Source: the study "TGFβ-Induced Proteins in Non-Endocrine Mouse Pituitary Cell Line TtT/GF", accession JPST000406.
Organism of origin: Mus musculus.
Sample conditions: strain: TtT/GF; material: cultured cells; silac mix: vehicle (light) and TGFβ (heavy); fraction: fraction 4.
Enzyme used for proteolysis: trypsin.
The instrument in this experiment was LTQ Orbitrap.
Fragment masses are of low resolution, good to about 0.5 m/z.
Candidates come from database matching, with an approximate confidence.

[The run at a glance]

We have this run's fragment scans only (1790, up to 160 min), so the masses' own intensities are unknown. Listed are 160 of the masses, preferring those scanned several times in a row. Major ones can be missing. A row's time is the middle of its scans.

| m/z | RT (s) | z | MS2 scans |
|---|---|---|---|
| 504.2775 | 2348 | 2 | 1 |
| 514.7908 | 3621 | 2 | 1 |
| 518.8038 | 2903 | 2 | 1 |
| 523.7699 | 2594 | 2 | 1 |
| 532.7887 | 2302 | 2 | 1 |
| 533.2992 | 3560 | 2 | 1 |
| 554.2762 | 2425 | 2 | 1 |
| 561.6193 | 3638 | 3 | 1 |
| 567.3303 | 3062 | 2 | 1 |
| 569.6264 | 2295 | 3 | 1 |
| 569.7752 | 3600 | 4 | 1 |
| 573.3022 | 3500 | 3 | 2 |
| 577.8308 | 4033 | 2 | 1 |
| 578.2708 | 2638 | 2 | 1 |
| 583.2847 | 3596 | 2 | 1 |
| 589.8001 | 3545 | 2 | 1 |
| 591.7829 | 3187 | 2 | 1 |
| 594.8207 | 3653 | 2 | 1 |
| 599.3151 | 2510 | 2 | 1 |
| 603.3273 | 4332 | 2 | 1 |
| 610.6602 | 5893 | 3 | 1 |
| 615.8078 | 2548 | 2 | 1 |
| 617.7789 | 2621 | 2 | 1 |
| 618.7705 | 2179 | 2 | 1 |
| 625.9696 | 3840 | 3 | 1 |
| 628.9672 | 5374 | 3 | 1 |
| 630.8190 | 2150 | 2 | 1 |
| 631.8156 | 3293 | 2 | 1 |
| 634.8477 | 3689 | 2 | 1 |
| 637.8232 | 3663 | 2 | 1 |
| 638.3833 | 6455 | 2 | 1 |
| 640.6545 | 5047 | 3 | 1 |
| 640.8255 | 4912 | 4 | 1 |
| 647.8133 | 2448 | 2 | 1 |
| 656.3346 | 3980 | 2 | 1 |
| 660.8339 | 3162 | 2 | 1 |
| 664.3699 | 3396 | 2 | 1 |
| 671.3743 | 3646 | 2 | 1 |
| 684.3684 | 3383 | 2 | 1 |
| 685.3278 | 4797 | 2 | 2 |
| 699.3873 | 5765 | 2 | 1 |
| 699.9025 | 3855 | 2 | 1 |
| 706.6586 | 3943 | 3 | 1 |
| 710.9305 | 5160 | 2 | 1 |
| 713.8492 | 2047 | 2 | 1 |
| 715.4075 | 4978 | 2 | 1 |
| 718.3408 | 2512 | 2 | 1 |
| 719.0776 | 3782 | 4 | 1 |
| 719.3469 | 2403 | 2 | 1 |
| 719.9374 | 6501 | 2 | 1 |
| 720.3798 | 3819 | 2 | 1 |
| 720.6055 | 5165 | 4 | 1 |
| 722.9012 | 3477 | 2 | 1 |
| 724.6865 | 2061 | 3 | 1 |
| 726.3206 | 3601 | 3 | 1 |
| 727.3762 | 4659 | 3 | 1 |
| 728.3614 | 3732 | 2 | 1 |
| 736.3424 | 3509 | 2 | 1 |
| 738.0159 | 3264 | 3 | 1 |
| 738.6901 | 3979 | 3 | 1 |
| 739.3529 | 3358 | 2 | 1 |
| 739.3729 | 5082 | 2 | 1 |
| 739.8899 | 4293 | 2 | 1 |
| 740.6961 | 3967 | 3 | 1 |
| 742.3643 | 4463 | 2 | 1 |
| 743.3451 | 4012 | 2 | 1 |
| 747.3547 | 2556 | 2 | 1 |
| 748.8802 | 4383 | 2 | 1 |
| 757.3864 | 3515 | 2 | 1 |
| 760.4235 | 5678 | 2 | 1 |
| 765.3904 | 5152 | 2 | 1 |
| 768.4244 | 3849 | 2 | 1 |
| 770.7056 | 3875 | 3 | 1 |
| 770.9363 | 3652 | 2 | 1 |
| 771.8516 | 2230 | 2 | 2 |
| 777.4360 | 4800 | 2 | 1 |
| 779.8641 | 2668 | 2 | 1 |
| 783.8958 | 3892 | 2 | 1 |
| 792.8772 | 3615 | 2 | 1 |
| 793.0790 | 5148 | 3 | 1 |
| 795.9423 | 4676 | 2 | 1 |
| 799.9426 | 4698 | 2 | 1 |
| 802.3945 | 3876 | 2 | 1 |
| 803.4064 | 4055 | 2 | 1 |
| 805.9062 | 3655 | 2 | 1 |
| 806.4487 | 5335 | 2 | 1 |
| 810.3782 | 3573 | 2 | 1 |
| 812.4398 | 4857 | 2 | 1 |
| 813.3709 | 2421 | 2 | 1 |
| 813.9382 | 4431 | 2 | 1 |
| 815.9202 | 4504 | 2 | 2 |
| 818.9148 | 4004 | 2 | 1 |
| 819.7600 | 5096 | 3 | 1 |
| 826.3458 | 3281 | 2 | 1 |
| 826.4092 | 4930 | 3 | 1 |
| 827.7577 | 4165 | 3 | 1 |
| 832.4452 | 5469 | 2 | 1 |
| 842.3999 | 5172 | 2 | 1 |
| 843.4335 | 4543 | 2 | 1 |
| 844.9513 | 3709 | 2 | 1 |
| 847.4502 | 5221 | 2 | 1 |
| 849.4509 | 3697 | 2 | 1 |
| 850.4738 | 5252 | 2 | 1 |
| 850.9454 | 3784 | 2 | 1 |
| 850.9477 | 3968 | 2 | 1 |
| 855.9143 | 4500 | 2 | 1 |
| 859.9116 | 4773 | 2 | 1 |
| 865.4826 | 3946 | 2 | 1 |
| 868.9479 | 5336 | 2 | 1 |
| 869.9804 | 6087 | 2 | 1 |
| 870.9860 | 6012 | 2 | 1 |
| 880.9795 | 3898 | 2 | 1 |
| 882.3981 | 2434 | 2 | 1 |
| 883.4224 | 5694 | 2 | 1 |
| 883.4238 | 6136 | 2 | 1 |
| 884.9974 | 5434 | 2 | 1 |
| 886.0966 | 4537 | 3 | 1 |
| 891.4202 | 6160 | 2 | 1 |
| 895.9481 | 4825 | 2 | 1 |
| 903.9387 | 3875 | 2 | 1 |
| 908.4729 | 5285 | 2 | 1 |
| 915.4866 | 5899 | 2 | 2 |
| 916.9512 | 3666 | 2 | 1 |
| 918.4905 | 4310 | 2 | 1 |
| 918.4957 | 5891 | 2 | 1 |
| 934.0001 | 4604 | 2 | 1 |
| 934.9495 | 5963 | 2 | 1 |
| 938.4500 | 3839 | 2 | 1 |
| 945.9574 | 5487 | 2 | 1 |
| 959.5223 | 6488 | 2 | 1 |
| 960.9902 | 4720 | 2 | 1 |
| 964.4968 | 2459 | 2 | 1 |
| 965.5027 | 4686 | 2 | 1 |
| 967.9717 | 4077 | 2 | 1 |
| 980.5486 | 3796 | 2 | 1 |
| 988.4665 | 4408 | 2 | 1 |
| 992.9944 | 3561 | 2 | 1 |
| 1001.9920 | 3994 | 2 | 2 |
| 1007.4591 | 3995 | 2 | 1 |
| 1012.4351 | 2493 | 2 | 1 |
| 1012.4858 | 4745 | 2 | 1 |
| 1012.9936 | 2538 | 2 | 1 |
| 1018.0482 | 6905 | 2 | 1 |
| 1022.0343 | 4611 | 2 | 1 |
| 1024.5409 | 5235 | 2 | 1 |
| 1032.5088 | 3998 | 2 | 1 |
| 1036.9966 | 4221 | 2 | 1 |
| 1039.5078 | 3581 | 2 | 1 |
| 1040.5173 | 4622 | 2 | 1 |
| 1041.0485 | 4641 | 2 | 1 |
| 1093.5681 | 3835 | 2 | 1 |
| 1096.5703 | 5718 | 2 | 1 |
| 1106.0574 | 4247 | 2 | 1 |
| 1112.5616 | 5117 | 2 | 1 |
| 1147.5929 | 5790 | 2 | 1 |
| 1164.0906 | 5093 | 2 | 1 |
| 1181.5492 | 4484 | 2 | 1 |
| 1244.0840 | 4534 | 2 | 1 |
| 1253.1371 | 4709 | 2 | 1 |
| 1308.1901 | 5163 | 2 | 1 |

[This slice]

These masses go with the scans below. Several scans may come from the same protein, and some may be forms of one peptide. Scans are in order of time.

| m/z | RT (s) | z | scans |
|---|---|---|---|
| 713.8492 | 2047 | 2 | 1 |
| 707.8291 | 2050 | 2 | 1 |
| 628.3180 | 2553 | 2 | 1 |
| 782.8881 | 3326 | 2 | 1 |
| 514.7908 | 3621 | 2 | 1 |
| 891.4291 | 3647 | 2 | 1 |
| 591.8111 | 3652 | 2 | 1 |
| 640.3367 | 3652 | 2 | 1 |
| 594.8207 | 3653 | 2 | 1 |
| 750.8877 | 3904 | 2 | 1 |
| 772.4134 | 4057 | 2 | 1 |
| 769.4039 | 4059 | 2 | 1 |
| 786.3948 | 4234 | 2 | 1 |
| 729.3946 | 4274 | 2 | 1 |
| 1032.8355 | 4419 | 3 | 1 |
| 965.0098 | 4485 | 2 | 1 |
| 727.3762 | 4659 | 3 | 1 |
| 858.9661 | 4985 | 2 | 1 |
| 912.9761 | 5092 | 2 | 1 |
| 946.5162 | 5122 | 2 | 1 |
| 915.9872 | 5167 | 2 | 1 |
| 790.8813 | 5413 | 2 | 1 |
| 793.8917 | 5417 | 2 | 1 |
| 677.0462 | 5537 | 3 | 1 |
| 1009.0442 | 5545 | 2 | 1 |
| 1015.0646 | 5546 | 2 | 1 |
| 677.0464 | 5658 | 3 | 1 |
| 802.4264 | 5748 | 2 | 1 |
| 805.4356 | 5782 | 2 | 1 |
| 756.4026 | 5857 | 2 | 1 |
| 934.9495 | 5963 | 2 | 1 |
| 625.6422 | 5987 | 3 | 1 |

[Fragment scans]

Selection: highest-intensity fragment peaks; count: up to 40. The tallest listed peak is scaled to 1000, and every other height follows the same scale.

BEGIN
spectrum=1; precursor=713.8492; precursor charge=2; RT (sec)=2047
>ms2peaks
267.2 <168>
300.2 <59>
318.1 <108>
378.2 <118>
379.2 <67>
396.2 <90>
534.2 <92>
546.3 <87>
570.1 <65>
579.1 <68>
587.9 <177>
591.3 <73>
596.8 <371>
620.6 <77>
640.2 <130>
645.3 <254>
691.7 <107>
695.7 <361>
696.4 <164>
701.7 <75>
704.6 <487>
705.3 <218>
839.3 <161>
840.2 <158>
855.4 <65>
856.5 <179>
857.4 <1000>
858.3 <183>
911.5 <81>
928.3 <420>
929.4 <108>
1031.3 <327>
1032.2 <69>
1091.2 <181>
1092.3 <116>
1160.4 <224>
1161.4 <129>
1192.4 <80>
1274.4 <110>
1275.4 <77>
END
Peptide: FSTYAPDK[Label:13C(6)]DENK[Label:13C(6)] 99%
Protein: Zinc finger CCCH domain-containing protein 15 (Zc3h15, Q3TIV5)
Assignments:
y2 +NK[Label:13C(6)]	267.2
y3 +E	396.2
y5 +K[Label:13C(6)]D	645.3
y7 +PD	857.4
y8 +A	928.3
y9++ +Y	546.3
y10 +T	1192.4
y10++	596.8
y11++ +S	640.2
b5	570.1
b9	1031.3
b10 +E	1160.4
b11 +N	1274.4
y3-H2O	378.2
y7-H2O	839.3
y10-H2O++	587.9
b3-H2O	318.1
precursor-H2O++	704.6
y7 13C	858.3
y8 13C	929.4
b9 13C	1032.2
b10 13C	1161.4
b11 13C	1275.4

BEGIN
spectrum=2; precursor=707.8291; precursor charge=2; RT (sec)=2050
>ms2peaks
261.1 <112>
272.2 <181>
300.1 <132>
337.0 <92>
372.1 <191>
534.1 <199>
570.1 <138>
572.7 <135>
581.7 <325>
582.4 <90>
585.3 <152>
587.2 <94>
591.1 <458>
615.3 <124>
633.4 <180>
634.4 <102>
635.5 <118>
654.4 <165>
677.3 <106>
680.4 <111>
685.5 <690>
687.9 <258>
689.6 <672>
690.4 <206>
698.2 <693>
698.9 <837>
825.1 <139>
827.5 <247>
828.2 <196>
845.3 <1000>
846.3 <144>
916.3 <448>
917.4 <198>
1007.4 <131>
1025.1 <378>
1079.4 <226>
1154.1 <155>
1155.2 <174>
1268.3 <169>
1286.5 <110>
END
Against scan 1, the neutral mass is about 12.04 Da lighter. The peaks in common include scan 1's b5. Shifted by that mass, divided by the ion's charge: that scan's y5 to 633.4, y7 to 845.3, y8 to 916.3, y10++ to 591.1.
Peptide: FSTYAPDKDENK 99%
Protein: Zinc finger CCCH domain-containing protein 15 (Zc3h15, Q3TIV5)
Assignments:
y2 +NK	261.1
y5 +KDE	633.4
y7 +PD	845.3
y8 +A	916.3
y9 +Y	1079.4
y10++ +T	591.1
b5	570.1
b9	1025.1
b11 +EN	1268.3
y3-H2O	372.1
y7-NH3	828.2
y10-H2O++	581.7
b9-H2O	1007.4
precursor-H2O++	698.9
y7 13C	846.3
y8 13C	917.4

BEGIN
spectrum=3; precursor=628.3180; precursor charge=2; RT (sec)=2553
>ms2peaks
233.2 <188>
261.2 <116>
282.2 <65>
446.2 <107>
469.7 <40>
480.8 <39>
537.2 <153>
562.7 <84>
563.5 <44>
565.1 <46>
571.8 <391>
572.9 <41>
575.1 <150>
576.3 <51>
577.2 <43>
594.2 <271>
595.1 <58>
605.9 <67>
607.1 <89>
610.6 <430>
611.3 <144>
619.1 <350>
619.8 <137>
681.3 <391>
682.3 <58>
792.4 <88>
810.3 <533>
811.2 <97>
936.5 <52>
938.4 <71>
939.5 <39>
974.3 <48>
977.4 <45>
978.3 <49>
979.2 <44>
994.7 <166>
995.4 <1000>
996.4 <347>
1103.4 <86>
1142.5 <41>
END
Peptide: LFGQESGPSAEK[Label:13C(6)] 99%
Protein: FUN14 domain-containing protein 2 (Fundc2, Q9D6K8)
Assignments:
y2 +EK[Label:13C(6)]	282.2
y5 +PSA	537.2
y6 +G	594.2
y7 +S	681.3
y8 +E	810.3
y9 +Q	938.4
y9++	469.7
y10 +G	995.4
y11 +F	1142.5
y11++	571.8
b2 +LF	261.2
b4 +GQ	446.2
b5 +E	575.1
b10	974.3
b11 +E	1103.4
y10-H2O	977.4
y11-H2O++	562.7
a2	233.2
precursor-H2O++	619.1
y6 13C	595.1
y7 13C	682.3
y8 13C	811.2
y9 13C	939.5
y10 13C	996.4

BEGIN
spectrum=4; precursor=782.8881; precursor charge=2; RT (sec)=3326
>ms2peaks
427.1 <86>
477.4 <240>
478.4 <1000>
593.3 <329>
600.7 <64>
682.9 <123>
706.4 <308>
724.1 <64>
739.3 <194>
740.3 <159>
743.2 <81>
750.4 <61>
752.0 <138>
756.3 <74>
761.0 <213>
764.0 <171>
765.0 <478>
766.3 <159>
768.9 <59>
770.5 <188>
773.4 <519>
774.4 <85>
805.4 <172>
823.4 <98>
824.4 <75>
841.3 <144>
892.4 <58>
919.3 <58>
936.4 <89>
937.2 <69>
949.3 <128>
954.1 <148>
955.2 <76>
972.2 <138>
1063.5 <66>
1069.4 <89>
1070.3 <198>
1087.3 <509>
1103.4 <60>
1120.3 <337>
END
Peptide: SGGGSVGNGSVLDPAER[Label:13C(6)] 99%
Protein: Isoform PLEC-0,1C of Plectin (Plec, Q9QXS1-6)
Assignments:
y4	478.4
y5 +D	593.3
y6 +L	706.4
y7 +V	805.4
y8 +S	892.4
y9 +G	949.3
y10 +N	1063.5
y11 +G	1120.3
y16++	739.3
b12	972.2
b13 +D	1087.3
y11-NH3	1103.4
b6-H2O	427.1
b10-NH3	743.2
b11-H2O	841.3
b13-H2O	1069.4
b13-NH3	1070.3
precursor-H2O++	773.4

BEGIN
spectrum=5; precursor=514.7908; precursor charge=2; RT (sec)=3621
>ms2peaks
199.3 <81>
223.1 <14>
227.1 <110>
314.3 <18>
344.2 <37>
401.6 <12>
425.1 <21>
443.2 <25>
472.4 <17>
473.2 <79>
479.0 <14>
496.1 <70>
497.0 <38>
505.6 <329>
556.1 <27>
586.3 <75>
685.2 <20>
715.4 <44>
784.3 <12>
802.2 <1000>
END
Peptide: LISEIEYR[Label:13C(6)] 99%
Protein: Palladin (Palld, Q9ET54)
Assignments:
y2 +YR[Label:13C(6)]	344.2
y3 +E	473.2
y4 +I	586.3
y5 +E	715.4
y6 +S	802.2
b2 +LI	227.1
b4 +SE	443.2
b5 +I	556.1
y6-H2O	784.3
b4-H2O	425.1
a2	199.3
precursor-H2O++	505.6

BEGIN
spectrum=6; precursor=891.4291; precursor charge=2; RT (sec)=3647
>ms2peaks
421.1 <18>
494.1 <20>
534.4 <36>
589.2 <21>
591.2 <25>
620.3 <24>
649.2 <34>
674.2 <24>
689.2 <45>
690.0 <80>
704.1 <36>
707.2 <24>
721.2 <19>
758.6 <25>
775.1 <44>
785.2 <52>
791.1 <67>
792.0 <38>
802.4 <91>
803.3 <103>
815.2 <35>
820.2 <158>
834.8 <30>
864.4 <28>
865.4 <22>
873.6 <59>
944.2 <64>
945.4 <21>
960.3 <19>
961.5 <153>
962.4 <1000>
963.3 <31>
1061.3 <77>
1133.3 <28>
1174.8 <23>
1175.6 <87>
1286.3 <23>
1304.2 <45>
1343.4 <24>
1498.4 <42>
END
Peptide: ISGGYENVPTDDIHMK[Label:13C(6)] 99%
Protein: procollagen-lysine 5-dioxygenase (Plod2, E9Q718)
Assignments:
y3 +HMK[Label:13C(6)]	421.1
y4 +I	534.4
y5 +D	649.2
y8 +PTD	962.4
y9 +V	1061.3
y10 +N	1175.6
y14++	791.1
y15++ +S	834.8
b7	721.2
b8 +V	820.2
b11 +PTD	1133.3
b14 +DIH	1498.4
y8-H2O	944.2
y8-NH3	945.4
b6-H2O	589.2
b7-NH3	704.1
b8-H2O	802.4
b8-NH3	803.3
b13-H2O	1343.4
y8 13C	963.3

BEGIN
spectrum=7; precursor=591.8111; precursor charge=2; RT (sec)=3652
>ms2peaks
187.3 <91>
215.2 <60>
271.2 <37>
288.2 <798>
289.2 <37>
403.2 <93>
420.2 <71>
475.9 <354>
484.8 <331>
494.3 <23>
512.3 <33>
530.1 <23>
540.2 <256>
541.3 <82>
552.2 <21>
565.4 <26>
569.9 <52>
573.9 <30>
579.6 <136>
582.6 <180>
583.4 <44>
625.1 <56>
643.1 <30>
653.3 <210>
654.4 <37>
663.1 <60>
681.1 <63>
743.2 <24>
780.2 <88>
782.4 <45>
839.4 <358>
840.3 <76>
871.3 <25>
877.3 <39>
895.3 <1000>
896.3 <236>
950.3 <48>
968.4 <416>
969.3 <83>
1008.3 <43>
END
Peptide: TLEGELHDLR 99%
Protein: Prelamin-A/C (Lmna, P48678)
Assignments:
y2 +LR	288.2
y3 +D	403.2
y4 +H	540.2
y5 +L	653.3
y6 +E	782.4
y7 +G	839.4
y7++	420.2
y8 +E	968.4
y8++	484.8
b2 +TL	215.2
b5 +EGE	530.1
b6 +L	643.1
b7 +H	780.2
b8 +D	895.3
b9 +L	1008.3
y2-NH3	271.2
y8-H2O	950.3
y8-H2O++	475.9
b5-H2O	512.3
b8-H2O	877.3
a2	187.3
precursor-H2O++	582.6
y4 13C	541.3
y5 13C	654.4
y7 13C	840.3
b8 13C	896.3
y8 13C	969.3

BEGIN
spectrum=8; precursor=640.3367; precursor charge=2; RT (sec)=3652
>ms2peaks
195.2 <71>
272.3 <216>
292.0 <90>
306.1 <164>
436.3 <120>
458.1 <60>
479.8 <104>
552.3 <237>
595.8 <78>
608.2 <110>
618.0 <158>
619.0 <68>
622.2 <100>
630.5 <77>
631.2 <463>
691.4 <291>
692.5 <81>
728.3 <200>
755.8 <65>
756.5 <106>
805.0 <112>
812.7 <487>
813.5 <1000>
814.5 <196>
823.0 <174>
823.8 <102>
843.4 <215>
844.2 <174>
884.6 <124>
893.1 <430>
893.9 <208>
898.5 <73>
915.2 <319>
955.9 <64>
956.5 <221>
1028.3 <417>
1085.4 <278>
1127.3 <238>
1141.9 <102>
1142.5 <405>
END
Peptide: HGEIDYEAIVK[Label:13C(6)] 99%
Protein: 26S proteasome regulatory subunit 10B (Psmc6, P62334)
Assignments:
y4	436.3
y6 +YE	728.3
y7 +D	843.4
y8 +I	956.5
y9 +E	1085.4
y10 +G	1142.5
b2 +HG	195.2
b5 +EID	552.3
b8 +YEA	915.2
b8++	458.1
b9 +I	1028.3
b10 +V	1127.3
b3-H2O	306.1
precursor-H2O++	631.2

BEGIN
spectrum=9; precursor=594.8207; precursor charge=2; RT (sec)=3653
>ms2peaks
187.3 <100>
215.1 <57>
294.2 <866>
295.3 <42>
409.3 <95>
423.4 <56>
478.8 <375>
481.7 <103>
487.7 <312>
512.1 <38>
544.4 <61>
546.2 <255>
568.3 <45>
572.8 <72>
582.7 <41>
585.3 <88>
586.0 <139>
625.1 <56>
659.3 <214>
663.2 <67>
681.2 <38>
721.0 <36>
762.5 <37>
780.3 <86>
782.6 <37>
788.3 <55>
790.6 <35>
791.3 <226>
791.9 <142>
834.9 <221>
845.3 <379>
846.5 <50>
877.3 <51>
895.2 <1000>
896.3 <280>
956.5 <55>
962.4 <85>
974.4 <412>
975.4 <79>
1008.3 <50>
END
Compared with scan 7, the neutral mass is about 6.02 Da heavier. Shared peaks include scan 7's b2, b7, b8 and b9. Moved by the same mass: that scan's y2 to 294.2, y3 to 409.3, y4 to 546.2, y5 to 659.3, y6 to 788.3.
Peptide: TLEGELHDLR[Label:13C(6)] 99%
Protein: Prelamin-A/C (Lmna, P48678)
Assignments:
y2 +LR[Label:13C(6)]	294.2
y3 +D	409.3
y4 +H	546.2
y5 +L	659.3
y6 +E	788.3
y7 +G	845.3
y8 +E	974.4
y8++	487.7
y9++ +L	544.4
b2 +TL	215.1
b7	780.3
b8 +D	895.2
b9 +L	1008.3
y8-H2O	956.5
y8-H2O++	478.8
b5-H2O	512.1
b6-H2O	625.1
b8-H2O	877.3
precursor-H2O++	586.0
y7 13C	846.5
b8 13C	896.3
y8 13C	975.4

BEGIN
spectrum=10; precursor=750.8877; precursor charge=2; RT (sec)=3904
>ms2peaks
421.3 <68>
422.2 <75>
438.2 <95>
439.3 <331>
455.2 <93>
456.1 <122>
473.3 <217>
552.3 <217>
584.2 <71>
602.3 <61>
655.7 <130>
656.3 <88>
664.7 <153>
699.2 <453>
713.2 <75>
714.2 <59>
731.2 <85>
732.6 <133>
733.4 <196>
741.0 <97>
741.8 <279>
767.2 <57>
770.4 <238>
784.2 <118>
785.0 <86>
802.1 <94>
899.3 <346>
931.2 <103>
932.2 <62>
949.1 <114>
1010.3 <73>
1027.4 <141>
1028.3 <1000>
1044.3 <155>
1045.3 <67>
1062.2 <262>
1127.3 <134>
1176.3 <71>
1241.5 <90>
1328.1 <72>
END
Peptide: TASNVEEAFINTAK[Label:13C(6)] 99%
Protein: Ras-related protein Rab-2A (Rab2a, P53994)
Assignments:
y4	439.3
y5 +I	552.3
y6 +F	699.2
y7 +A	770.4
y8 +E	899.3
y9 +E	1028.3
y10 +V	1127.3
y11 +N	1241.5
y12++ +S	664.7
b6	602.3
b7 +E	731.2
b8 +A	802.1
b9 +F	949.1
b10 +I	1062.2
b11 +N	1176.3
y9-H2O	1010.3
y12-H2O++	655.7
b5-H2O	455.2
b5-NH3	456.1
b6-H2O	584.2
b7-H2O	713.2
b8-H2O	784.2
b9-H2O	931.2
b10-H2O	1044.3
precursor-H2O++	741.8

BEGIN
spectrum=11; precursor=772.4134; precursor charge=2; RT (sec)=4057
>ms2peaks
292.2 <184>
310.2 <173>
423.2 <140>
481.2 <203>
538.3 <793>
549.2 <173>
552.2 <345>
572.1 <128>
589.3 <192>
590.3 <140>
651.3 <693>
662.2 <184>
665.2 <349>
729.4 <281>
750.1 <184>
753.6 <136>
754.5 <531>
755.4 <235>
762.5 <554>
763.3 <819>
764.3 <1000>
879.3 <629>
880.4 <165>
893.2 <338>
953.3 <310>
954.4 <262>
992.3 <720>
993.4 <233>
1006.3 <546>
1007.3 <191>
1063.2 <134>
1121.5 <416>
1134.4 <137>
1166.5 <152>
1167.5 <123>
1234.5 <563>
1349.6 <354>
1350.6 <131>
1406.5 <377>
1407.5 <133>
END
Peptide: HGDLELDILGAQTR[Label:13C(6)] 99%
Protein: Chondroitin sulfate proteoglycan 4 (Cspg4, Q8VHY0)
Assignments:
y4	481.2
y5 +G	538.3
y6 +L	651.3
y7 +I	764.3
y8 +D	879.3
y9 +L	992.3
y10 +E	1121.5
y11 +L	1234.5
y12 +D	1349.6
y13 +G	1406.5
b3 +HGD	310.2
b4 +L	423.2
b5 +E	552.2
b6 +L	665.2
b8 +DI	893.2
b9 +L	1006.3
b10 +G	1063.2
b11 +A	1134.4
precursor-H2O++	763.3
y8 13C	880.4
y9 13C	993.4
b9 13C	1007.3
y12 13C	1350.6
y13 13C	1407.5

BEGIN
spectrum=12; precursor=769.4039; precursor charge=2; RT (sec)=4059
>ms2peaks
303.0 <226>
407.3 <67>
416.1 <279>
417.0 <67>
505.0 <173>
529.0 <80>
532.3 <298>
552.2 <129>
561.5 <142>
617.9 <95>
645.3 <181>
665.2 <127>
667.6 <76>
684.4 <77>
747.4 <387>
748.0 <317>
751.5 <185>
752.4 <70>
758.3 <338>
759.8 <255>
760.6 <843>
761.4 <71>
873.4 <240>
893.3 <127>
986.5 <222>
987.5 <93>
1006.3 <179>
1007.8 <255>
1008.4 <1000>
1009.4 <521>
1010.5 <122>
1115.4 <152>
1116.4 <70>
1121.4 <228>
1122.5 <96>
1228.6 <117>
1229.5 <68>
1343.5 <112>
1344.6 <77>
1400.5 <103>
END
Against scan 11, this peptide measures about 6.02 Da lighter. Recurring here: scan 11's b5, b6, b8 and b9. Moved by the same mass: that scan's y5 to 532.3, y6 to 645.3, y7 to 758.3, y8 to 873.4, y9 to 986.5.
Peptide: HGDLELDILGAQTR 99%
Protein: Chondroitin sulfate proteoglycan 4 (Cspg4, Q8VHY0)
Assignments:
y5	532.3
y6 +L	645.3
y7 +I	758.3
y8 +D	873.4
y9 +L	986.5
y10 +E	1115.4
y11 +L	1228.6
y12 +D	1343.5
y13 +G	1400.5
b5	552.2
b6 +L	665.2
b8 +DI	893.3
b9 +L	1006.3
precursor-H2O++	760.6
y9 13C	987.5
y11 13C	1229.5
y12 13C	1344.6

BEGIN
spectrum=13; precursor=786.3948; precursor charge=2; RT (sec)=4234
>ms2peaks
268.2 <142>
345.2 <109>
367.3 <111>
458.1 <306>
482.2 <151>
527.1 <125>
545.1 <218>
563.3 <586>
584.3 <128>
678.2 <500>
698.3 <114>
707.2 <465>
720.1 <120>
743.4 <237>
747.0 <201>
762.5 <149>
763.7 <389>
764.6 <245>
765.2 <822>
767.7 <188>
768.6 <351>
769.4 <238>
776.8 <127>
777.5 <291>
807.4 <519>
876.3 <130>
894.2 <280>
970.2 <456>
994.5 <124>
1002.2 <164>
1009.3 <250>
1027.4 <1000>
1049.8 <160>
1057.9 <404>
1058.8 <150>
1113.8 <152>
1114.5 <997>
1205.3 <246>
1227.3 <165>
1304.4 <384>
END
Peptide: SAWLSGYEDPVVSR[Label:13C(6)] 99%
Protein: Prolyl 4-hydroxylase subunit alpha-1 (P4ha1, Q60715)
Assignments:
y2 +SR[Label:13C(6)]	268.2
y3 +V	367.3
y5 +PV	563.3
y6 +D	678.2
y7 +E	807.4
y8 +Y	970.2
y9 +G	1027.4
y10 +S	1114.5
y11 +L	1227.3
y12++ +W	707.2
b3 +SAW	345.2
b4 +L	458.1
b5 +S	545.1
b7 +GY	765.2
b8 +E	894.2
b9 +D	1009.3
b11 +PV	1205.3
b12 +V	1304.4
y12-H2O++	698.3
b5-H2O	527.1
b6-H2O	584.3
b8-H2O	876.3
precursor-H2O++	777.5

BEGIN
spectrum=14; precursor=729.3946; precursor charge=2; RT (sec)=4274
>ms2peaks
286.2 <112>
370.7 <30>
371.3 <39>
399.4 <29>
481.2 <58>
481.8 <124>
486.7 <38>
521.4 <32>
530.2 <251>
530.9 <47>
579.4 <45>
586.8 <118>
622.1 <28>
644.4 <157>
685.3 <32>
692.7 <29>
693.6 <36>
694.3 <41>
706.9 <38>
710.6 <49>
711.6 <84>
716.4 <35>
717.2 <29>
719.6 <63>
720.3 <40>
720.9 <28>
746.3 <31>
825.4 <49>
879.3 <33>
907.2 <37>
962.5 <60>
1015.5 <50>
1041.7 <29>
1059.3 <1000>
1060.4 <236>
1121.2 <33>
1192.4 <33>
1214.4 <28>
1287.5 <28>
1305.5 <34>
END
Peptide: AVDIPHMDIEALK[Label:13C(6)] 99%
Protein: Large ribosomal subunit protein uL1 (Rpl10a, P53026)
Assignments:
y5	579.4
y6 +D	694.3
y7 +M	825.4
y8 +H	962.5
y8++	481.8
y9 +P	1059.3
y9++	530.2
y10++ +I	586.8
y11++ +D	644.4
b3 +AVD	286.2
b4 +I	399.4
b8	879.3
b11 +IEA	1192.4
b12 +L	1305.5
b7-H2O	746.3
a4	371.3
y9 13C	1060.4

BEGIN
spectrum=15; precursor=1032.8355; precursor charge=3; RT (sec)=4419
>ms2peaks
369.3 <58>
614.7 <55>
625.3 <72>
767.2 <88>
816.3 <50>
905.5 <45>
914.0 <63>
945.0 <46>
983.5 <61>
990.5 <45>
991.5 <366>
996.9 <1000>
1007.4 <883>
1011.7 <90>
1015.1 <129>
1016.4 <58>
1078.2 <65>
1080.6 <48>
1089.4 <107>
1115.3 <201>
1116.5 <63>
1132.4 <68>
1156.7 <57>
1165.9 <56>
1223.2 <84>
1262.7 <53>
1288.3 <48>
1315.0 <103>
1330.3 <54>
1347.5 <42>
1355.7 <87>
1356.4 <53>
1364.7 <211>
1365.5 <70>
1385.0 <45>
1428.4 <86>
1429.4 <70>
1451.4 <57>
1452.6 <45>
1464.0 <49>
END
Peptide: VITNQYNSPTGLYSSENISNFNNAVESK[Label:13C(6)] 90%
Protein: PDZ and LIM domain protein 1 (Pdlim1, O70400)
Assignments:
y7	767.2
y10 +SNF	1115.3
y11++ +I	614.7
y20++	1089.4
y21++ +S	1132.4
b12	1288.3
b13 +Y	1451.4
b18++	991.5
b24++	1315.0
b25++ +V	1364.7
b7-NH3	816.3
b25-H2O++	1355.7
b13 13C	1452.6

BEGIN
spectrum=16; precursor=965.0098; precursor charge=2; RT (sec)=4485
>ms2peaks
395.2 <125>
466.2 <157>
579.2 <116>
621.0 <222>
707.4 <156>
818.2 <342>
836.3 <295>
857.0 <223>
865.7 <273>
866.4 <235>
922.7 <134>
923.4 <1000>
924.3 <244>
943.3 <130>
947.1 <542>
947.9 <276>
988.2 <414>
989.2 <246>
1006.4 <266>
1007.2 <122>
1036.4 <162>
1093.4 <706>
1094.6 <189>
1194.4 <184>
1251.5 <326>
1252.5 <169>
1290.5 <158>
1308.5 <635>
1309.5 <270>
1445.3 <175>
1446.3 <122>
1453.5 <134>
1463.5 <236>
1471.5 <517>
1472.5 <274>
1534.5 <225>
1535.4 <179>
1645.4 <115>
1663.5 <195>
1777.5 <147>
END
Peptide: VVC[Carbamidomethyl]VYGGTGISEQIAELK[Label:13C(6)] 99%
Protein: Probable ATP-dependent RNA helicase DDX46 (Ddx46, Q569Z5)
Assignments:
y3 +ELK[Label:13C(6)]	395.2
y4 +A	466.2
y5 +I	579.2
y6 +Q	707.4
y8 +SE	923.4
y9 +I	1036.4
y10 +G	1093.4
y11 +T	1194.4
y12 +G	1251.5
y13 +G	1308.5
y14 +Y	1471.5
y16++ +C[Carbamidomethyl]V	865.7
b5	621.0
b10	1006.4
b14	1463.5
b15 +A	1534.5
b16 +E	1663.5
y13-H2O	1290.5
y14-H2O	1453.5
y16-H2O++	857.0
b8-H2O	818.2
b10-H2O	988.2
b14-H2O	1445.3
y7 or b8	836.3
y8 13C	924.3
b10-H2O 13C	989.2
b10 13C	1007.2
y10 13C	1094.6
y12 13C	1252.5
y13 13C	1309.5
b14-H2O 13C	1446.3
y14 13C	1472.5
b15 13C	1535.4

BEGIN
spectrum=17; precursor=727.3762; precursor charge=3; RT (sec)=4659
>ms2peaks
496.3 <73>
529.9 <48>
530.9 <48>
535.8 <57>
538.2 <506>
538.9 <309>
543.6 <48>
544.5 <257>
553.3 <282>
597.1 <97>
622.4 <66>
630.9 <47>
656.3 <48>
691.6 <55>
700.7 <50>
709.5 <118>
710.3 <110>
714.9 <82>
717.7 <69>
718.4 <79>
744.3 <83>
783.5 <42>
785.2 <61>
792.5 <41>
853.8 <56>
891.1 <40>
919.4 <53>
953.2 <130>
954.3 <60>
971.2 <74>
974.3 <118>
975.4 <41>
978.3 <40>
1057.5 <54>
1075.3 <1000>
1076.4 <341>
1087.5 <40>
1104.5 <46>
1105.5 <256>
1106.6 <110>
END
Peptide: K[Label:13C(6)]PVTDC[Carbamidomethyl]VISVPSFFTDAER[Label:13C(6)] 90%
Protein: Heat shock protein 105 kDa (Hsph1, Q61699)
Assignments:
y4	496.3
y5 +T	597.1
y6 +F	744.3
y8 +SF	978.3
y9 +P	1075.3
y9++	538.2
b8	919.4
b10 +SV	1105.5
b10++	553.3
b14++	792.5
b10-H2O	1087.5
b10-H2O++	544.5
b13-NH3++ or b13-H2O++	710.3
y9 13C	1076.4
b10 13C	1106.6

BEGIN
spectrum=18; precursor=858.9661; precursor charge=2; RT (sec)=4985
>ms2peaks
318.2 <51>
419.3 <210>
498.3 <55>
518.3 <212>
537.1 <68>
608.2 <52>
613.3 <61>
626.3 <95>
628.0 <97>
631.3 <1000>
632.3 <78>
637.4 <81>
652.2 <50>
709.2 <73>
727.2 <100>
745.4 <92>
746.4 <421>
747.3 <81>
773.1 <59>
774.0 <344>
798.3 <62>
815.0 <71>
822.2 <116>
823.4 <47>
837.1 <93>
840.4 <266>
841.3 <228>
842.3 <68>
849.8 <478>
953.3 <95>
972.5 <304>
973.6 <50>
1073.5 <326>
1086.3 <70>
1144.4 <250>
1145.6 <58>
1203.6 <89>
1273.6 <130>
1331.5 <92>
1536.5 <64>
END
Peptide: GIGTDEATIIDIVTHR[Label:13C(6)] 99%
Protein: Annexin A6 (Anxa6, P14824)
Assignments:
y2 +HR[Label:13C(6)]	318.2
y3 +T	419.3
y4 +V	518.3
y5 +I	631.3
y6 +D	746.4
y8 +II	972.5
y9 +T	1073.5
y10 +A	1144.4
y11 +E	1273.6
y11++	637.4
y14++ +GTD	774.0
b11	1086.3
b15	1536.5
y5-H2O	613.3
b7-H2O	626.3
b8-H2O	727.2
b9-H2O	840.4
b10-H2O	953.3
b8 or y13++	745.4
precursor-H2O++	849.8
y5 13C	632.3
y6 13C	747.3
y8 13C	973.6
y10 13C	1145.6

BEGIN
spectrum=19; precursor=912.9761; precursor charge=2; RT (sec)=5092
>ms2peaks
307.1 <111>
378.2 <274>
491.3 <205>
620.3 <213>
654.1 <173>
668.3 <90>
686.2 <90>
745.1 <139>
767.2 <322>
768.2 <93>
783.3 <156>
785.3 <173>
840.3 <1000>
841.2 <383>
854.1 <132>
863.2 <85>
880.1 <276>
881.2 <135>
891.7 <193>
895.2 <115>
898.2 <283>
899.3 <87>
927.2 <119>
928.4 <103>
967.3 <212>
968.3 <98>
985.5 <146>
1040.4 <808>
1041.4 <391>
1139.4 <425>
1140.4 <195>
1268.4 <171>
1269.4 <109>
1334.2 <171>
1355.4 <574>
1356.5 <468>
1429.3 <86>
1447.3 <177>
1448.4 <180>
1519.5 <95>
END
Peptide: IGLSVSEVISGYEIAC[Carbamidomethyl]K 99%
Protein: T-complex protein 1 subunit theta (Cct8, P42932)
Assignments:
y2 +C[Carbamidomethyl]K	307.1
y3 +A	378.2
y4 +I	491.3
y5 +E	620.3
y6 +Y	783.3
y7 +G	840.3
y8 +S	927.2
y9 +I	1040.4
y10 +V	1139.4
y11 +E	1268.4
y12 +S	1355.4
b7	686.2
b8 +V	785.3
b9 +I	898.2
b10 +S	985.5
b7-H2O	668.3
b8-H2O	767.2
b10-H2O	967.3
b8-H2O 13C	768.2
y7 13C	841.2
b9 13C	899.3
b10-H2O 13C	968.3
y9 13C	1041.4
y10 13C	1140.4
y11 13C	1269.4
y12 13C	1356.5

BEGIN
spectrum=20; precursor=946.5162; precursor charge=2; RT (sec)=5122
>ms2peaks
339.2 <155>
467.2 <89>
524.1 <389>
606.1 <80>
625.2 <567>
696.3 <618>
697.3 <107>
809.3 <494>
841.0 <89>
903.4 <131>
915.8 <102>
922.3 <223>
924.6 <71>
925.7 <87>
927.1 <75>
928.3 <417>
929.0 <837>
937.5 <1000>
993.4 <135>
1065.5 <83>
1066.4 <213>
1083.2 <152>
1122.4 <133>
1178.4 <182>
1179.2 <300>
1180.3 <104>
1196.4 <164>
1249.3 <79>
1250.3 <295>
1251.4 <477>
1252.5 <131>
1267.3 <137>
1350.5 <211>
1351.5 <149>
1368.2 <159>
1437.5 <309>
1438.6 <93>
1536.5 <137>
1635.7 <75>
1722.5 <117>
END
Peptide: QQVVSVEEALLATGQWK[Label:13C(6)] 99%
Protein: Thrombospondin-1 (Thbs1, P35441)
Assignments:
y2 +WK[Label:13C(6)]	339.2
y3 +Q	467.2
y4 +G	524.1
y5 +T	625.2
y6 +A	696.3
y7 +L	809.3
y8 +L	922.3
y9 +A	993.4
y10 +E	1122.4
y11 +E	1251.4
y12 +V	1350.5
y13 +S	1437.5
y15 +VV	1635.7
b10	1083.2
b11 +L	1196.4
b12 +A	1267.3
b10-NH3	1066.4
b11-H2O	1178.4
b12-H2O	1249.3
b12-NH3	1250.3
b16-NH3	1722.5
y14 or b15-NH3	1536.5
precursor-H2O++	937.5
y6 13C	697.3
y11 13C	1252.5
y13 13C	1438.6

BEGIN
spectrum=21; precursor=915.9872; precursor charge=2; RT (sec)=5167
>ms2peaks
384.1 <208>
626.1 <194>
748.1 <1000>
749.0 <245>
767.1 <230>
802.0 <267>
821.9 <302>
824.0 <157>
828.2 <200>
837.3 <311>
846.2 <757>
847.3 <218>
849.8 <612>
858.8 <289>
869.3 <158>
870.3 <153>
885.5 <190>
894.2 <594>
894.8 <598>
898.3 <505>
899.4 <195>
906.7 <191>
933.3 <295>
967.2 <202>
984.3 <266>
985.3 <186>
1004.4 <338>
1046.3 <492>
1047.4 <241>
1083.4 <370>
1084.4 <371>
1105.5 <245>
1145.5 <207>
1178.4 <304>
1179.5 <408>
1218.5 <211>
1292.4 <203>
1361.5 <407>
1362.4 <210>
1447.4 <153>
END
Against scan 19, this peptide measures about 6.02 Da heavier. Recurring here: that scan's b9. Shifted by that mass: scan 19's y3 to 384.1, y5 to 626.1, y7 to 846.2, y8 to 933.3, y9 to 1046.3.
Peptide: IGLSVSEVISGYEIAC[Carbamidomethyl]K[Label:13C(6)] 90%
Protein: T-complex protein 1 subunit theta (Cct8, P42932)
Assignments:
y3 +AC[Carbamidomethyl]K[Label:13C(6)]	384.1
y5 +EI	626.1
y7 +GY	846.2
y8 +S	933.3
y9 +I	1046.3
y10 +V	1145.5
y12 +SE	1361.5
b9	898.3
y7-H2O	828.2
precursor-H2O++	906.7
y7 13C	847.3
b9 13C	899.4
y9 13C	1047.4
y12 13C	1362.4

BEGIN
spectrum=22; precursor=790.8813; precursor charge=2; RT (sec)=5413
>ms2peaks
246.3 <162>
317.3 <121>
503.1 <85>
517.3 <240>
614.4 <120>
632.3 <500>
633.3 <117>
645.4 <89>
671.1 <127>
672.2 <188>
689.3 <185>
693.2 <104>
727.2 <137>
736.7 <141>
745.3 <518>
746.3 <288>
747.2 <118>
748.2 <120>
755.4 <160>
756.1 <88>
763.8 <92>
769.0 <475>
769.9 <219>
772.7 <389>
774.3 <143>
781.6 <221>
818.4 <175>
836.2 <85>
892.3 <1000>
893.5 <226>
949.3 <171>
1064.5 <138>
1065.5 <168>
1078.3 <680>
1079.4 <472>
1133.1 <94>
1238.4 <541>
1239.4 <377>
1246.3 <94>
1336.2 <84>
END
Peptide: TGALC[Carbamidomethyl]WFLDEAAAR 99%
Protein: 6-phosphogluconolactonase (Pgls, Q9CQ60)
Assignments:
y2 +AR	246.3
y3 +A	317.3
y5 +EA	517.3
y6 +D	632.3
y7 +L	745.3
y8 +F	892.3
y9 +W	1078.3
y10 +C[Carbamidomethyl]	1238.4
b5	503.1
b6 +W	689.3
b7 +F	836.2
b8 +L	949.3
b9 +D	1064.5
b6-H2O	671.1
b7-H2O	818.4
precursor-H2O++	781.6
y6 13C	633.3
y7 13C	746.3
y8 13C	893.5
y9 13C	1079.4
y10 13C	1239.4

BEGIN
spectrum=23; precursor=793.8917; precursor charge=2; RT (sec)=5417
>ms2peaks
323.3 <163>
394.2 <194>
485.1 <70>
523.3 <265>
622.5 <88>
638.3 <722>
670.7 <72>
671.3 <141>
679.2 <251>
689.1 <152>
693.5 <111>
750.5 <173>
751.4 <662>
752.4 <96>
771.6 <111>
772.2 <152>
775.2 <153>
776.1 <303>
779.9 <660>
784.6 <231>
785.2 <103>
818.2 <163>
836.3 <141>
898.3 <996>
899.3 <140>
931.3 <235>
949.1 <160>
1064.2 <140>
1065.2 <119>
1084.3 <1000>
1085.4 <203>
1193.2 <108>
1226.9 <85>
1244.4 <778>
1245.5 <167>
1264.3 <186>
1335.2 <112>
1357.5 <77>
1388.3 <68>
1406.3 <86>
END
Compared with scan 22, the neutral mass is about 6.02 Da heavier. Shared peaks include that scan's b6, b7, b8 and b9. Moved by the same mass: scan 22's y3 to 323.3, y5 to 523.3, y6 to 638.3, y7 to 751.4, y8 to 898.3.
Peptide: TGALC[Carbamidomethyl]WFLDEAAAR[Label:13C(6)] 99%
Protein: 6-phosphogluconolactonase (Pgls, Q9CQ60)
Assignments:
y3 +AAR[Label:13C(6)]	323.3
y4 +A	394.2
y5 +E	523.3
y6 +D	638.3
y7 +L	751.4
y8 +F	898.3
y9 +W	1084.3
y10 +C[Carbamidomethyl]	1244.4
y10++	622.5
y11 +L	1357.5
y11++	679.2
b6	689.1
b7 +F	836.3
b8 +L	949.1
b9 +D	1064.2
b10 +E	1193.2
b11 +A	1264.3
b13 +AA	1406.3
b5-H2O	485.1
b6-H2O	671.3
b7-H2O	818.2
b8-H2O	931.3
b13-H2O	1388.3
precursor-H2O++	784.6
y7 13C	752.4
y8 13C	899.3
b9 13C	1065.2
y9 13C	1085.4
y10 13C	1245.5

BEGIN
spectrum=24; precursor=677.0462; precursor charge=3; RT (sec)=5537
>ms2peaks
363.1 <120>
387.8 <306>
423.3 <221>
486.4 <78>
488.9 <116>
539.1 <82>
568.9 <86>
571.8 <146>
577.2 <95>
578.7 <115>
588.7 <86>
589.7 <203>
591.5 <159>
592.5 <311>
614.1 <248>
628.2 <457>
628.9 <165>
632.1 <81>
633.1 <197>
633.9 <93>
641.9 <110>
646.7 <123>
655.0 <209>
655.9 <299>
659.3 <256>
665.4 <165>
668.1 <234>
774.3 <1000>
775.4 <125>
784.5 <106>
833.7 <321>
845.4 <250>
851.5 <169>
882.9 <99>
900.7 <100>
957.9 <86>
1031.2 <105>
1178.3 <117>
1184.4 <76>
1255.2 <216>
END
Peptide: K[Label:13C(6)]EDLVFIFWAPENAPLK[Label:13C(6)] 99%
Protein: Cofilin-1 (Cfl1, P18760)
Assignments:
y3 +PLK[Label:13C(6)]	363.1
y7	774.3
y7++	387.8
y8 +A	845.4
y8++	423.3
y10++ +FW	589.7
y11++ +I	646.7
b7	851.5
b9 +FW	1184.4
b9++	592.5
b10++ +A	628.2
b14++	833.7
y6-H2O	659.3
y7 13C	775.4

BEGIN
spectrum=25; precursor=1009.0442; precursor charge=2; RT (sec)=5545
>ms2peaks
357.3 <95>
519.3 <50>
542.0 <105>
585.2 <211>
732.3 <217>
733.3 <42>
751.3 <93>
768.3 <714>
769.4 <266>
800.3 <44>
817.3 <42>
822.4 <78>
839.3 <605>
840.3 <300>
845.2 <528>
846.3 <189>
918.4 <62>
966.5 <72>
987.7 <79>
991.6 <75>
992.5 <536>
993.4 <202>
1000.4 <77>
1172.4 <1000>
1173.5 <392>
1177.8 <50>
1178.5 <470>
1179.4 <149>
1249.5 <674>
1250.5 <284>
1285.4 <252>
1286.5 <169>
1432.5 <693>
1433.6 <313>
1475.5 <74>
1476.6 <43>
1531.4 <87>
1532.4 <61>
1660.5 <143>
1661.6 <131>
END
Peptide: KEDLVFIFWAPENAPLK 99%
Protein: Cofilin-1 (Cfl1, P18760)
Assignments:
y3 +PLK	357.3
y5 +NA	542.0
y7 +PE	768.3
y8 +A	839.3
y10 +FW	1172.4
y11 +I	1285.4
y12 +F	1432.5
y13 +V	1531.4
b5	585.2
b6 +F	732.3
b7 +I	845.2
b8 +F	992.5
b9 +W	1178.5
b10 +A	1249.5
b12 +PE	1475.5
b14 +NA	1660.5
y7-NH3	751.3
y8-NH3	822.4
a7	817.3
b6 13C	733.3
y7 13C	769.4
y8 13C	840.3
b7 13C	846.3
b8 13C	993.4
y10 13C	1173.5
b9 13C	1179.4
b10 13C	1250.5
y11 13C	1286.5
y12 13C	1433.6
b12 13C	1476.6
y13 13C	1532.4
b14 13C	1661.6

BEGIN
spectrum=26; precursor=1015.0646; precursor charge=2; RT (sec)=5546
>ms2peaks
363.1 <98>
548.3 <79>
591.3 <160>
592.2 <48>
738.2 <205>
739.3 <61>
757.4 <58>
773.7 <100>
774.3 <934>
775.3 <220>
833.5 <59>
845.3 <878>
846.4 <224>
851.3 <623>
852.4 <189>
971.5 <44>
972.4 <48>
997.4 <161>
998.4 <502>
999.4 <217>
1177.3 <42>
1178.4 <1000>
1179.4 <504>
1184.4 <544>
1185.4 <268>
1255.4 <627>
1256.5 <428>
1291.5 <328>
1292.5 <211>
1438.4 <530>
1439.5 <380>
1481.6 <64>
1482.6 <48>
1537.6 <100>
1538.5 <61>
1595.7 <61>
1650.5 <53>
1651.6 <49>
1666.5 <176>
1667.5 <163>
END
The same neutral mass as scan 24, at another charge and at about the same time. Recurring here: that scan's b7, b9, y3, y7 and y8.
Peptide: K[Label:13C(6)]EDLVFIFWAPENAPLK[Label:13C(6)] 99%
Protein: Cofilin-1 (Cfl1, P18760)
Assignments:
y3 +PLK[Label:13C(6)]	363.1
y5 +NA	548.3
y7 +PE	774.3
y8 +A	845.3
y10 +FW	1178.4
y11 +I	1291.5
y12 +F	1438.4
y13 +V	1537.6
y14 +L	1650.5
b5	591.3
b6 +F	738.2
b7 +I	851.3
b8 +F	998.4
b9 +W	1184.4
b10 +A	1255.4
b12 +PE	1481.6
b13 +N	1595.7
b14 +A	1666.5
y7-NH3	757.4
b5 13C	592.2
b6 13C	739.3
y7 13C	775.3
y8 13C	846.4
b7 13C	852.4
b8 13C	999.4
y10 13C	1179.4
b9 13C	1185.4
b10 13C	1256.5
y11 13C	1292.5
y12 13C	1439.5
b12 13C	1482.6
y13 13C	1538.5
y14 13C	1651.6
b14 13C	1667.5

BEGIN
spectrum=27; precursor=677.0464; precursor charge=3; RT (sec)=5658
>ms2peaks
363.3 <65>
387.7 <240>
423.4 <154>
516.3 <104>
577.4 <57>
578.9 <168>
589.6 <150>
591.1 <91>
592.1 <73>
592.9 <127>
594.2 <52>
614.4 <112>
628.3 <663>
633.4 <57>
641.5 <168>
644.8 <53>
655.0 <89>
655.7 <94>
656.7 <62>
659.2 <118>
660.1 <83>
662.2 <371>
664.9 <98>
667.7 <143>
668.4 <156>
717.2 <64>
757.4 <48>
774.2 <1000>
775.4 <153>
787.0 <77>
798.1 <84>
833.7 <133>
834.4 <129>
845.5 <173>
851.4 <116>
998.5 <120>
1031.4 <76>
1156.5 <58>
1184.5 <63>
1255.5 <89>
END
Same precursor as scan 24, but 2 min later. Recurring here: that scan's b10++, b14++, y3, y7, y7++, y8, y8++ and y10++.
Peptide: K[Label:13C(6)]EDLVFIFWAPENAPLK[Label:13C(6)] 90%
Protein: Cofilin-1 (Cfl1, P18760)
Assignments:
y3 +PLK[Label:13C(6)]	363.3
y7	774.2
y7++	387.7
y8 +A	845.5
y8++	423.4
y9 +W	1031.4
y9++	516.3
y10++ +F	589.6
b5	591.1
b7 +FI	851.4
b8 +F	998.5
b9 +W	1184.5
b9++	592.9
b10 +A	1255.5
b10++	628.3
b13++ +PEN	798.1
b14++ +A	833.7
y6-H2O	659.2
y7-NH3	757.4
b11-H2O++	667.7
y7 13C	775.4

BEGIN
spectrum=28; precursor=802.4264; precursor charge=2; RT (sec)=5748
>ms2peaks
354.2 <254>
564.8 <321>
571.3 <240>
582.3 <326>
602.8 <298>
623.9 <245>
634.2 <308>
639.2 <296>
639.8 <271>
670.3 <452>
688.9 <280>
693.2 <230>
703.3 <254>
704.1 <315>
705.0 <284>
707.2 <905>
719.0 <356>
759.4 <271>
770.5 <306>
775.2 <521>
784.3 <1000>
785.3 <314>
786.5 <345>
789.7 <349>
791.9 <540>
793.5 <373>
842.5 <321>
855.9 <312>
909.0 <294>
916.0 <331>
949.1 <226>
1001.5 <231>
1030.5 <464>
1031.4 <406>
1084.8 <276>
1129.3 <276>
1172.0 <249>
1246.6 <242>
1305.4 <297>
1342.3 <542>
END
Peptide: NAINIEELFQGISR 90%
Protein: Ras-related protein Rab-31 (Rab31, Q921E2)
Assignments:
y6	707.2
y8 +EL	949.1
y11 +NIE	1305.4
b7	784.3
b12	1342.3
precursor-H2O++	793.5
b7 13C	785.3

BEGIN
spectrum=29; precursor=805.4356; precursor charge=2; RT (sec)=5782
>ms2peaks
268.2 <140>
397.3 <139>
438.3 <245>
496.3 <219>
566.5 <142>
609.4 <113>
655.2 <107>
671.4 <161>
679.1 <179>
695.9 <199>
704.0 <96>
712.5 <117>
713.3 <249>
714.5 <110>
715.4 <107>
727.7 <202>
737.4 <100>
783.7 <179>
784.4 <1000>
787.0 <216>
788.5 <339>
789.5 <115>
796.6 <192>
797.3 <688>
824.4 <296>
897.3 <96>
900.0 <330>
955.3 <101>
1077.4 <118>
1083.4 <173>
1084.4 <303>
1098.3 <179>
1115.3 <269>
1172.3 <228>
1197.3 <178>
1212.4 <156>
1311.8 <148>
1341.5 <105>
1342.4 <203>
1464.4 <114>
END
Compared with scan 28, this peptide measures about 6.02 Da heavier. The peaks in common include that scan's b7 and b12. Moved by the same mass: that scan's y6 to 713.3, y8 to 955.3, y11 to 1311.8.
Peptide: NAINIEELFQGISR[Label:13C(6)] 99%
Protein: Ras-related protein Rab-31 (Rab31, Q921E2)
Assignments:
y2 +SR[Label:13C(6)]	268.2
y4 +GI	438.3
y6 +FQ	713.3
y8 +EL	955.3
y9 +E	1084.4
y10 +I	1197.3
y11 +N	1311.8
b6	655.2
b7 +E	784.4
b8 +L	897.3
b10 +FQ	1172.3
b12 +GI	1342.4
y12-H2O++	704.0
b11-NH3	1212.4
precursor-H2O++	796.6
precursor-NH3++	797.3

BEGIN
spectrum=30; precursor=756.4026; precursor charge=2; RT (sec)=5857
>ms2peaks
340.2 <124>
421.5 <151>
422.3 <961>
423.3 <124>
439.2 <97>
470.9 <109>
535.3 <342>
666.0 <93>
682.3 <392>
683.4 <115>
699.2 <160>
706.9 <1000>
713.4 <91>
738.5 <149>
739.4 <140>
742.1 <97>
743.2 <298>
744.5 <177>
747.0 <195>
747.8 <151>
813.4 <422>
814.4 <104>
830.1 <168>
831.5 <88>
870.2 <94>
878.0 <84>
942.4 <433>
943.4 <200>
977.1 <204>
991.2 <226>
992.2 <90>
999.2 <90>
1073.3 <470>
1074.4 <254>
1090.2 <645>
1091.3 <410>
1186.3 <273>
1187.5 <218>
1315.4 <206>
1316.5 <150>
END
Peptide: VPELMEMFLPATK[Label:13C(6)] 99%
Protein: AP-1 complex subunit gamma-1 (Ap1g1, P22892)
Assignments:
y4	422.3
y5 +L	535.3
y6 +F	682.3
y7 +M	813.4
y8 +E	942.4
y9 +M	1073.3
y10 +L	1186.3
y11 +E	1315.4
y12++ +P	706.9
b4	439.2
b6 +ME	699.2
b7 +M	830.1
b8 +F	977.1
b9 +L	1090.2
precursor-H2O++	747.0
y4 13C	423.3
y6 13C	683.4
y7 13C	814.4
y8 13C	943.4
y9 13C	1074.4
b9 13C	1091.3
y11 13C	1316.5

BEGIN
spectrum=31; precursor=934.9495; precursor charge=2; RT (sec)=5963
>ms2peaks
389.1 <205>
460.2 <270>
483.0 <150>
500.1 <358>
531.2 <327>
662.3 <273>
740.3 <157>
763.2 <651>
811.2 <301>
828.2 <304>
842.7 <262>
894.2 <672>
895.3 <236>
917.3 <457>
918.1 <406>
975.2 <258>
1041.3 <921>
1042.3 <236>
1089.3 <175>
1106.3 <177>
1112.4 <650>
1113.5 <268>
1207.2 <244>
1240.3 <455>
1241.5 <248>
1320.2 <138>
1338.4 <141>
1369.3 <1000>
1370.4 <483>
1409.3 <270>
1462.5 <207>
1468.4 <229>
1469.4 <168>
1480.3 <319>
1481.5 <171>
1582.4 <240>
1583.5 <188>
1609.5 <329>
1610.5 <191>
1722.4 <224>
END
Peptide: NATNVEQAFMTMAAEIK 99%
Protein: Ras-related protein Rab-1B (Rab1b, Q9D1G1)
Assignments:
y3 +EIK	389.1
y4 +A	460.2
y5 +A	531.2
y6 +M	662.3
y7 +T	763.2
y8 +M	894.2
y9 +F	1041.3
y10 +A	1112.4
y11 +Q	1240.3
y12 +E	1369.3
y13 +V	1468.4
y14 +N	1582.4
y15++ +T	842.7
b5	500.1
b8 +EQA	828.2
b9 +F	975.2
b10 +M	1106.3
b11 +T	1207.2
b12 +M	1338.4
b13 +A	1409.3
b14 +A	1480.3
b15 +E	1609.5
b16 +I	1722.4
b5-NH3	483.0
b7-NH3	740.3
b8-NH3	811.2
b10-NH3	1089.3
b12-H2O	1320.2
b14-H2O	1462.5
y8 13C	895.3
y9 13C	1042.3
y10 13C	1113.5
y11 13C	1241.5
y12 13C	1370.4
y13 13C	1469.4
b14 13C	1481.5
y14 13C	1583.5
b15 13C	1610.5

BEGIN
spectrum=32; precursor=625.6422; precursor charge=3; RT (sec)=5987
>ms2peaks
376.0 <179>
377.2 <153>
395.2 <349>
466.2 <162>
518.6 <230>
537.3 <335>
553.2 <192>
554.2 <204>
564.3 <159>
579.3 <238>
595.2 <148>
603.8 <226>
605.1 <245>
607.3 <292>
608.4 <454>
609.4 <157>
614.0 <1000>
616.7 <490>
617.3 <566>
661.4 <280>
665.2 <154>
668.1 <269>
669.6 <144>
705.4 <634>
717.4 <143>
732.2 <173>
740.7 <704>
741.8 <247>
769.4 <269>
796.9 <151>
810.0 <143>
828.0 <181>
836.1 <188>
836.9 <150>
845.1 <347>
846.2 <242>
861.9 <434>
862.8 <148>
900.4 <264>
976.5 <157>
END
Relative to scan 31, this peptide measures about 6.02 Da heavier. Shifted by that mass: that scan's y3 to 395.2, y4 to 466.2, y5 to 537.3, y7 to 769.4, y8 to 900.4.
Peptide: NATNVEQAFMTMAAEIK[Label:13C(6)] 99%
Protein: Ras-related protein Rab-1B (Rab1b, Q9D1G1)
Assignments:
y3 +EIK[Label:13C(6)]	395.2
y4 +A	466.2
y5 +A	537.3
y7 +TM	769.4
y8 +M	900.4
y15++	845.1
b13++	705.4
b14++ +A	740.7
b16++ +EI	861.9

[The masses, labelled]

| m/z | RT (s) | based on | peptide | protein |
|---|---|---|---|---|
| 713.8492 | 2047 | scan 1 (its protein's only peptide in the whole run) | FSTYAPDK[Label:13C(6)]DENK[Label:13C(6)] | Zc3h15 (rests on one peptide) |
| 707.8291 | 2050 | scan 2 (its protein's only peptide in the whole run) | FSTYAPDKDENK | Zc3h15 (rests on one peptide) |
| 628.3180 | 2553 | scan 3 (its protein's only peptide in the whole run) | LFGQESGPSAEK[Label:13C(6)] | Fundc2 (rests on one peptide) |
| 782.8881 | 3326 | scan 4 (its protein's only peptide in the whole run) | SGGGSVGNGSVLDPAER[Label:13C(6)] | Plec (rests on one peptide) |
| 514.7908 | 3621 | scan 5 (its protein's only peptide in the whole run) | LISEIEYR[Label:13C(6)] | Palld (rests on one peptide) |
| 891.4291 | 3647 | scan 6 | ISGGYENVPTDDIHMK[Label:13C(6)] | Plod2 |
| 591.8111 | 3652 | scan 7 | TLEGELHDLR | Lmna |
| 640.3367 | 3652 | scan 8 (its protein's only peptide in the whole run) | HGEIDYEAIVK[Label:13C(6)] | Psmc6 (rests on one peptide) |
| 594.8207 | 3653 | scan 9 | TLEGELHDLR[Label:13C(6)] | Lmna |
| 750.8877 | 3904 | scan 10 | TASNVEEAFINTAK[Label:13C(6)] | Rab2a |
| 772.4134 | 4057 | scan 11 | HGDLELDILGAQTR[Label:13C(6)] | Cspg4 |
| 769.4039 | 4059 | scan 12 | HGDLELDILGAQTR | Cspg4 |
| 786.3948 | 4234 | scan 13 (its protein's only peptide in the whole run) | SAWLSGYEDPVVSR[Label:13C(6)] | P4ha1 (rests on one peptide) |
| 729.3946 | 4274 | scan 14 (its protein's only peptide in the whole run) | AVDIPHMDIEALK[Label:13C(6)] | Rpl10a (rests on one peptide) |
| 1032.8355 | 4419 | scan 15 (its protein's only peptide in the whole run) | VITNQYNSPTGLYSSENISNFNNAVESK[Label:13C(6)] | Pdlim1 (rests on one peptide) |
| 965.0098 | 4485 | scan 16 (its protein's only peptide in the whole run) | VVC[Carbamidomethyl]VYGGTGISEQIAELK[Label:13C(6)] | Ddx46 (rests on one peptide) |
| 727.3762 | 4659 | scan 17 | K[Label:13C(6)]PVTDC[Carbamidomethyl]VISVPSFFTDAER[Label:13C(6)] | Hsph1 |
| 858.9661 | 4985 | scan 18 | GIGTDEATIIDIVTHR[Label:13C(6)] | Anxa6 |
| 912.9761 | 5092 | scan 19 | IGLSVSEVISGYEIAC[Carbamidomethyl]K | Cct8 |
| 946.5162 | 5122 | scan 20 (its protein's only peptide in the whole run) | QQVVSVEEALLATGQWK[Label:13C(6)] | Thbs1 (rests on one peptide) |
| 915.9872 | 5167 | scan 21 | IGLSVSEVISGYEIAC[Carbamidomethyl]K[Label:13C(6)] | Cct8 |
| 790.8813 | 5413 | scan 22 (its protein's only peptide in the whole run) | TGALC[Carbamidomethyl]WFLDEAAAR | Pgls (rests on one peptide) |
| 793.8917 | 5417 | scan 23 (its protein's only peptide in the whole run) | TGALC[Carbamidomethyl]WFLDEAAAR[Label:13C(6)] | Pgls (rests on one peptide) |
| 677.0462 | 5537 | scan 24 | K[Label:13C(6)]EDLVFIFWAPENAPLK[Label:13C(6)] | Cfl1 |
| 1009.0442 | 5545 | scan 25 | KEDLVFIFWAPENAPLK | Cfl1 |
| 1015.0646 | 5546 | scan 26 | K[Label:13C(6)]EDLVFIFWAPENAPLK[Label:13C(6)] | Cfl1 |
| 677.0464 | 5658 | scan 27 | K[Label:13C(6)]EDLVFIFWAPENAPLK[Label:13C(6)] | Cfl1 |
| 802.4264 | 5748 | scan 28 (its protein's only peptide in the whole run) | NAINIEELFQGISR | Rab31 (rests on one peptide) |
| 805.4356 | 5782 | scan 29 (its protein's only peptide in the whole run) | NAINIEELFQGISR[Label:13C(6)] | Rab31 (rests on one peptide) |
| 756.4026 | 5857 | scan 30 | VPELMEMFLPATK[Label:13C(6)] | Ap1g1 |
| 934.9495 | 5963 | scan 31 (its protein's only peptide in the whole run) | NATNVEQAFMTMAAEIK | Rab1b (rests on one peptide) |
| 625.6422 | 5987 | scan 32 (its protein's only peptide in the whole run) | NATNVEQAFMTMAAEIK[Label:13C(6)] | Rab1b (rests on one peptide) |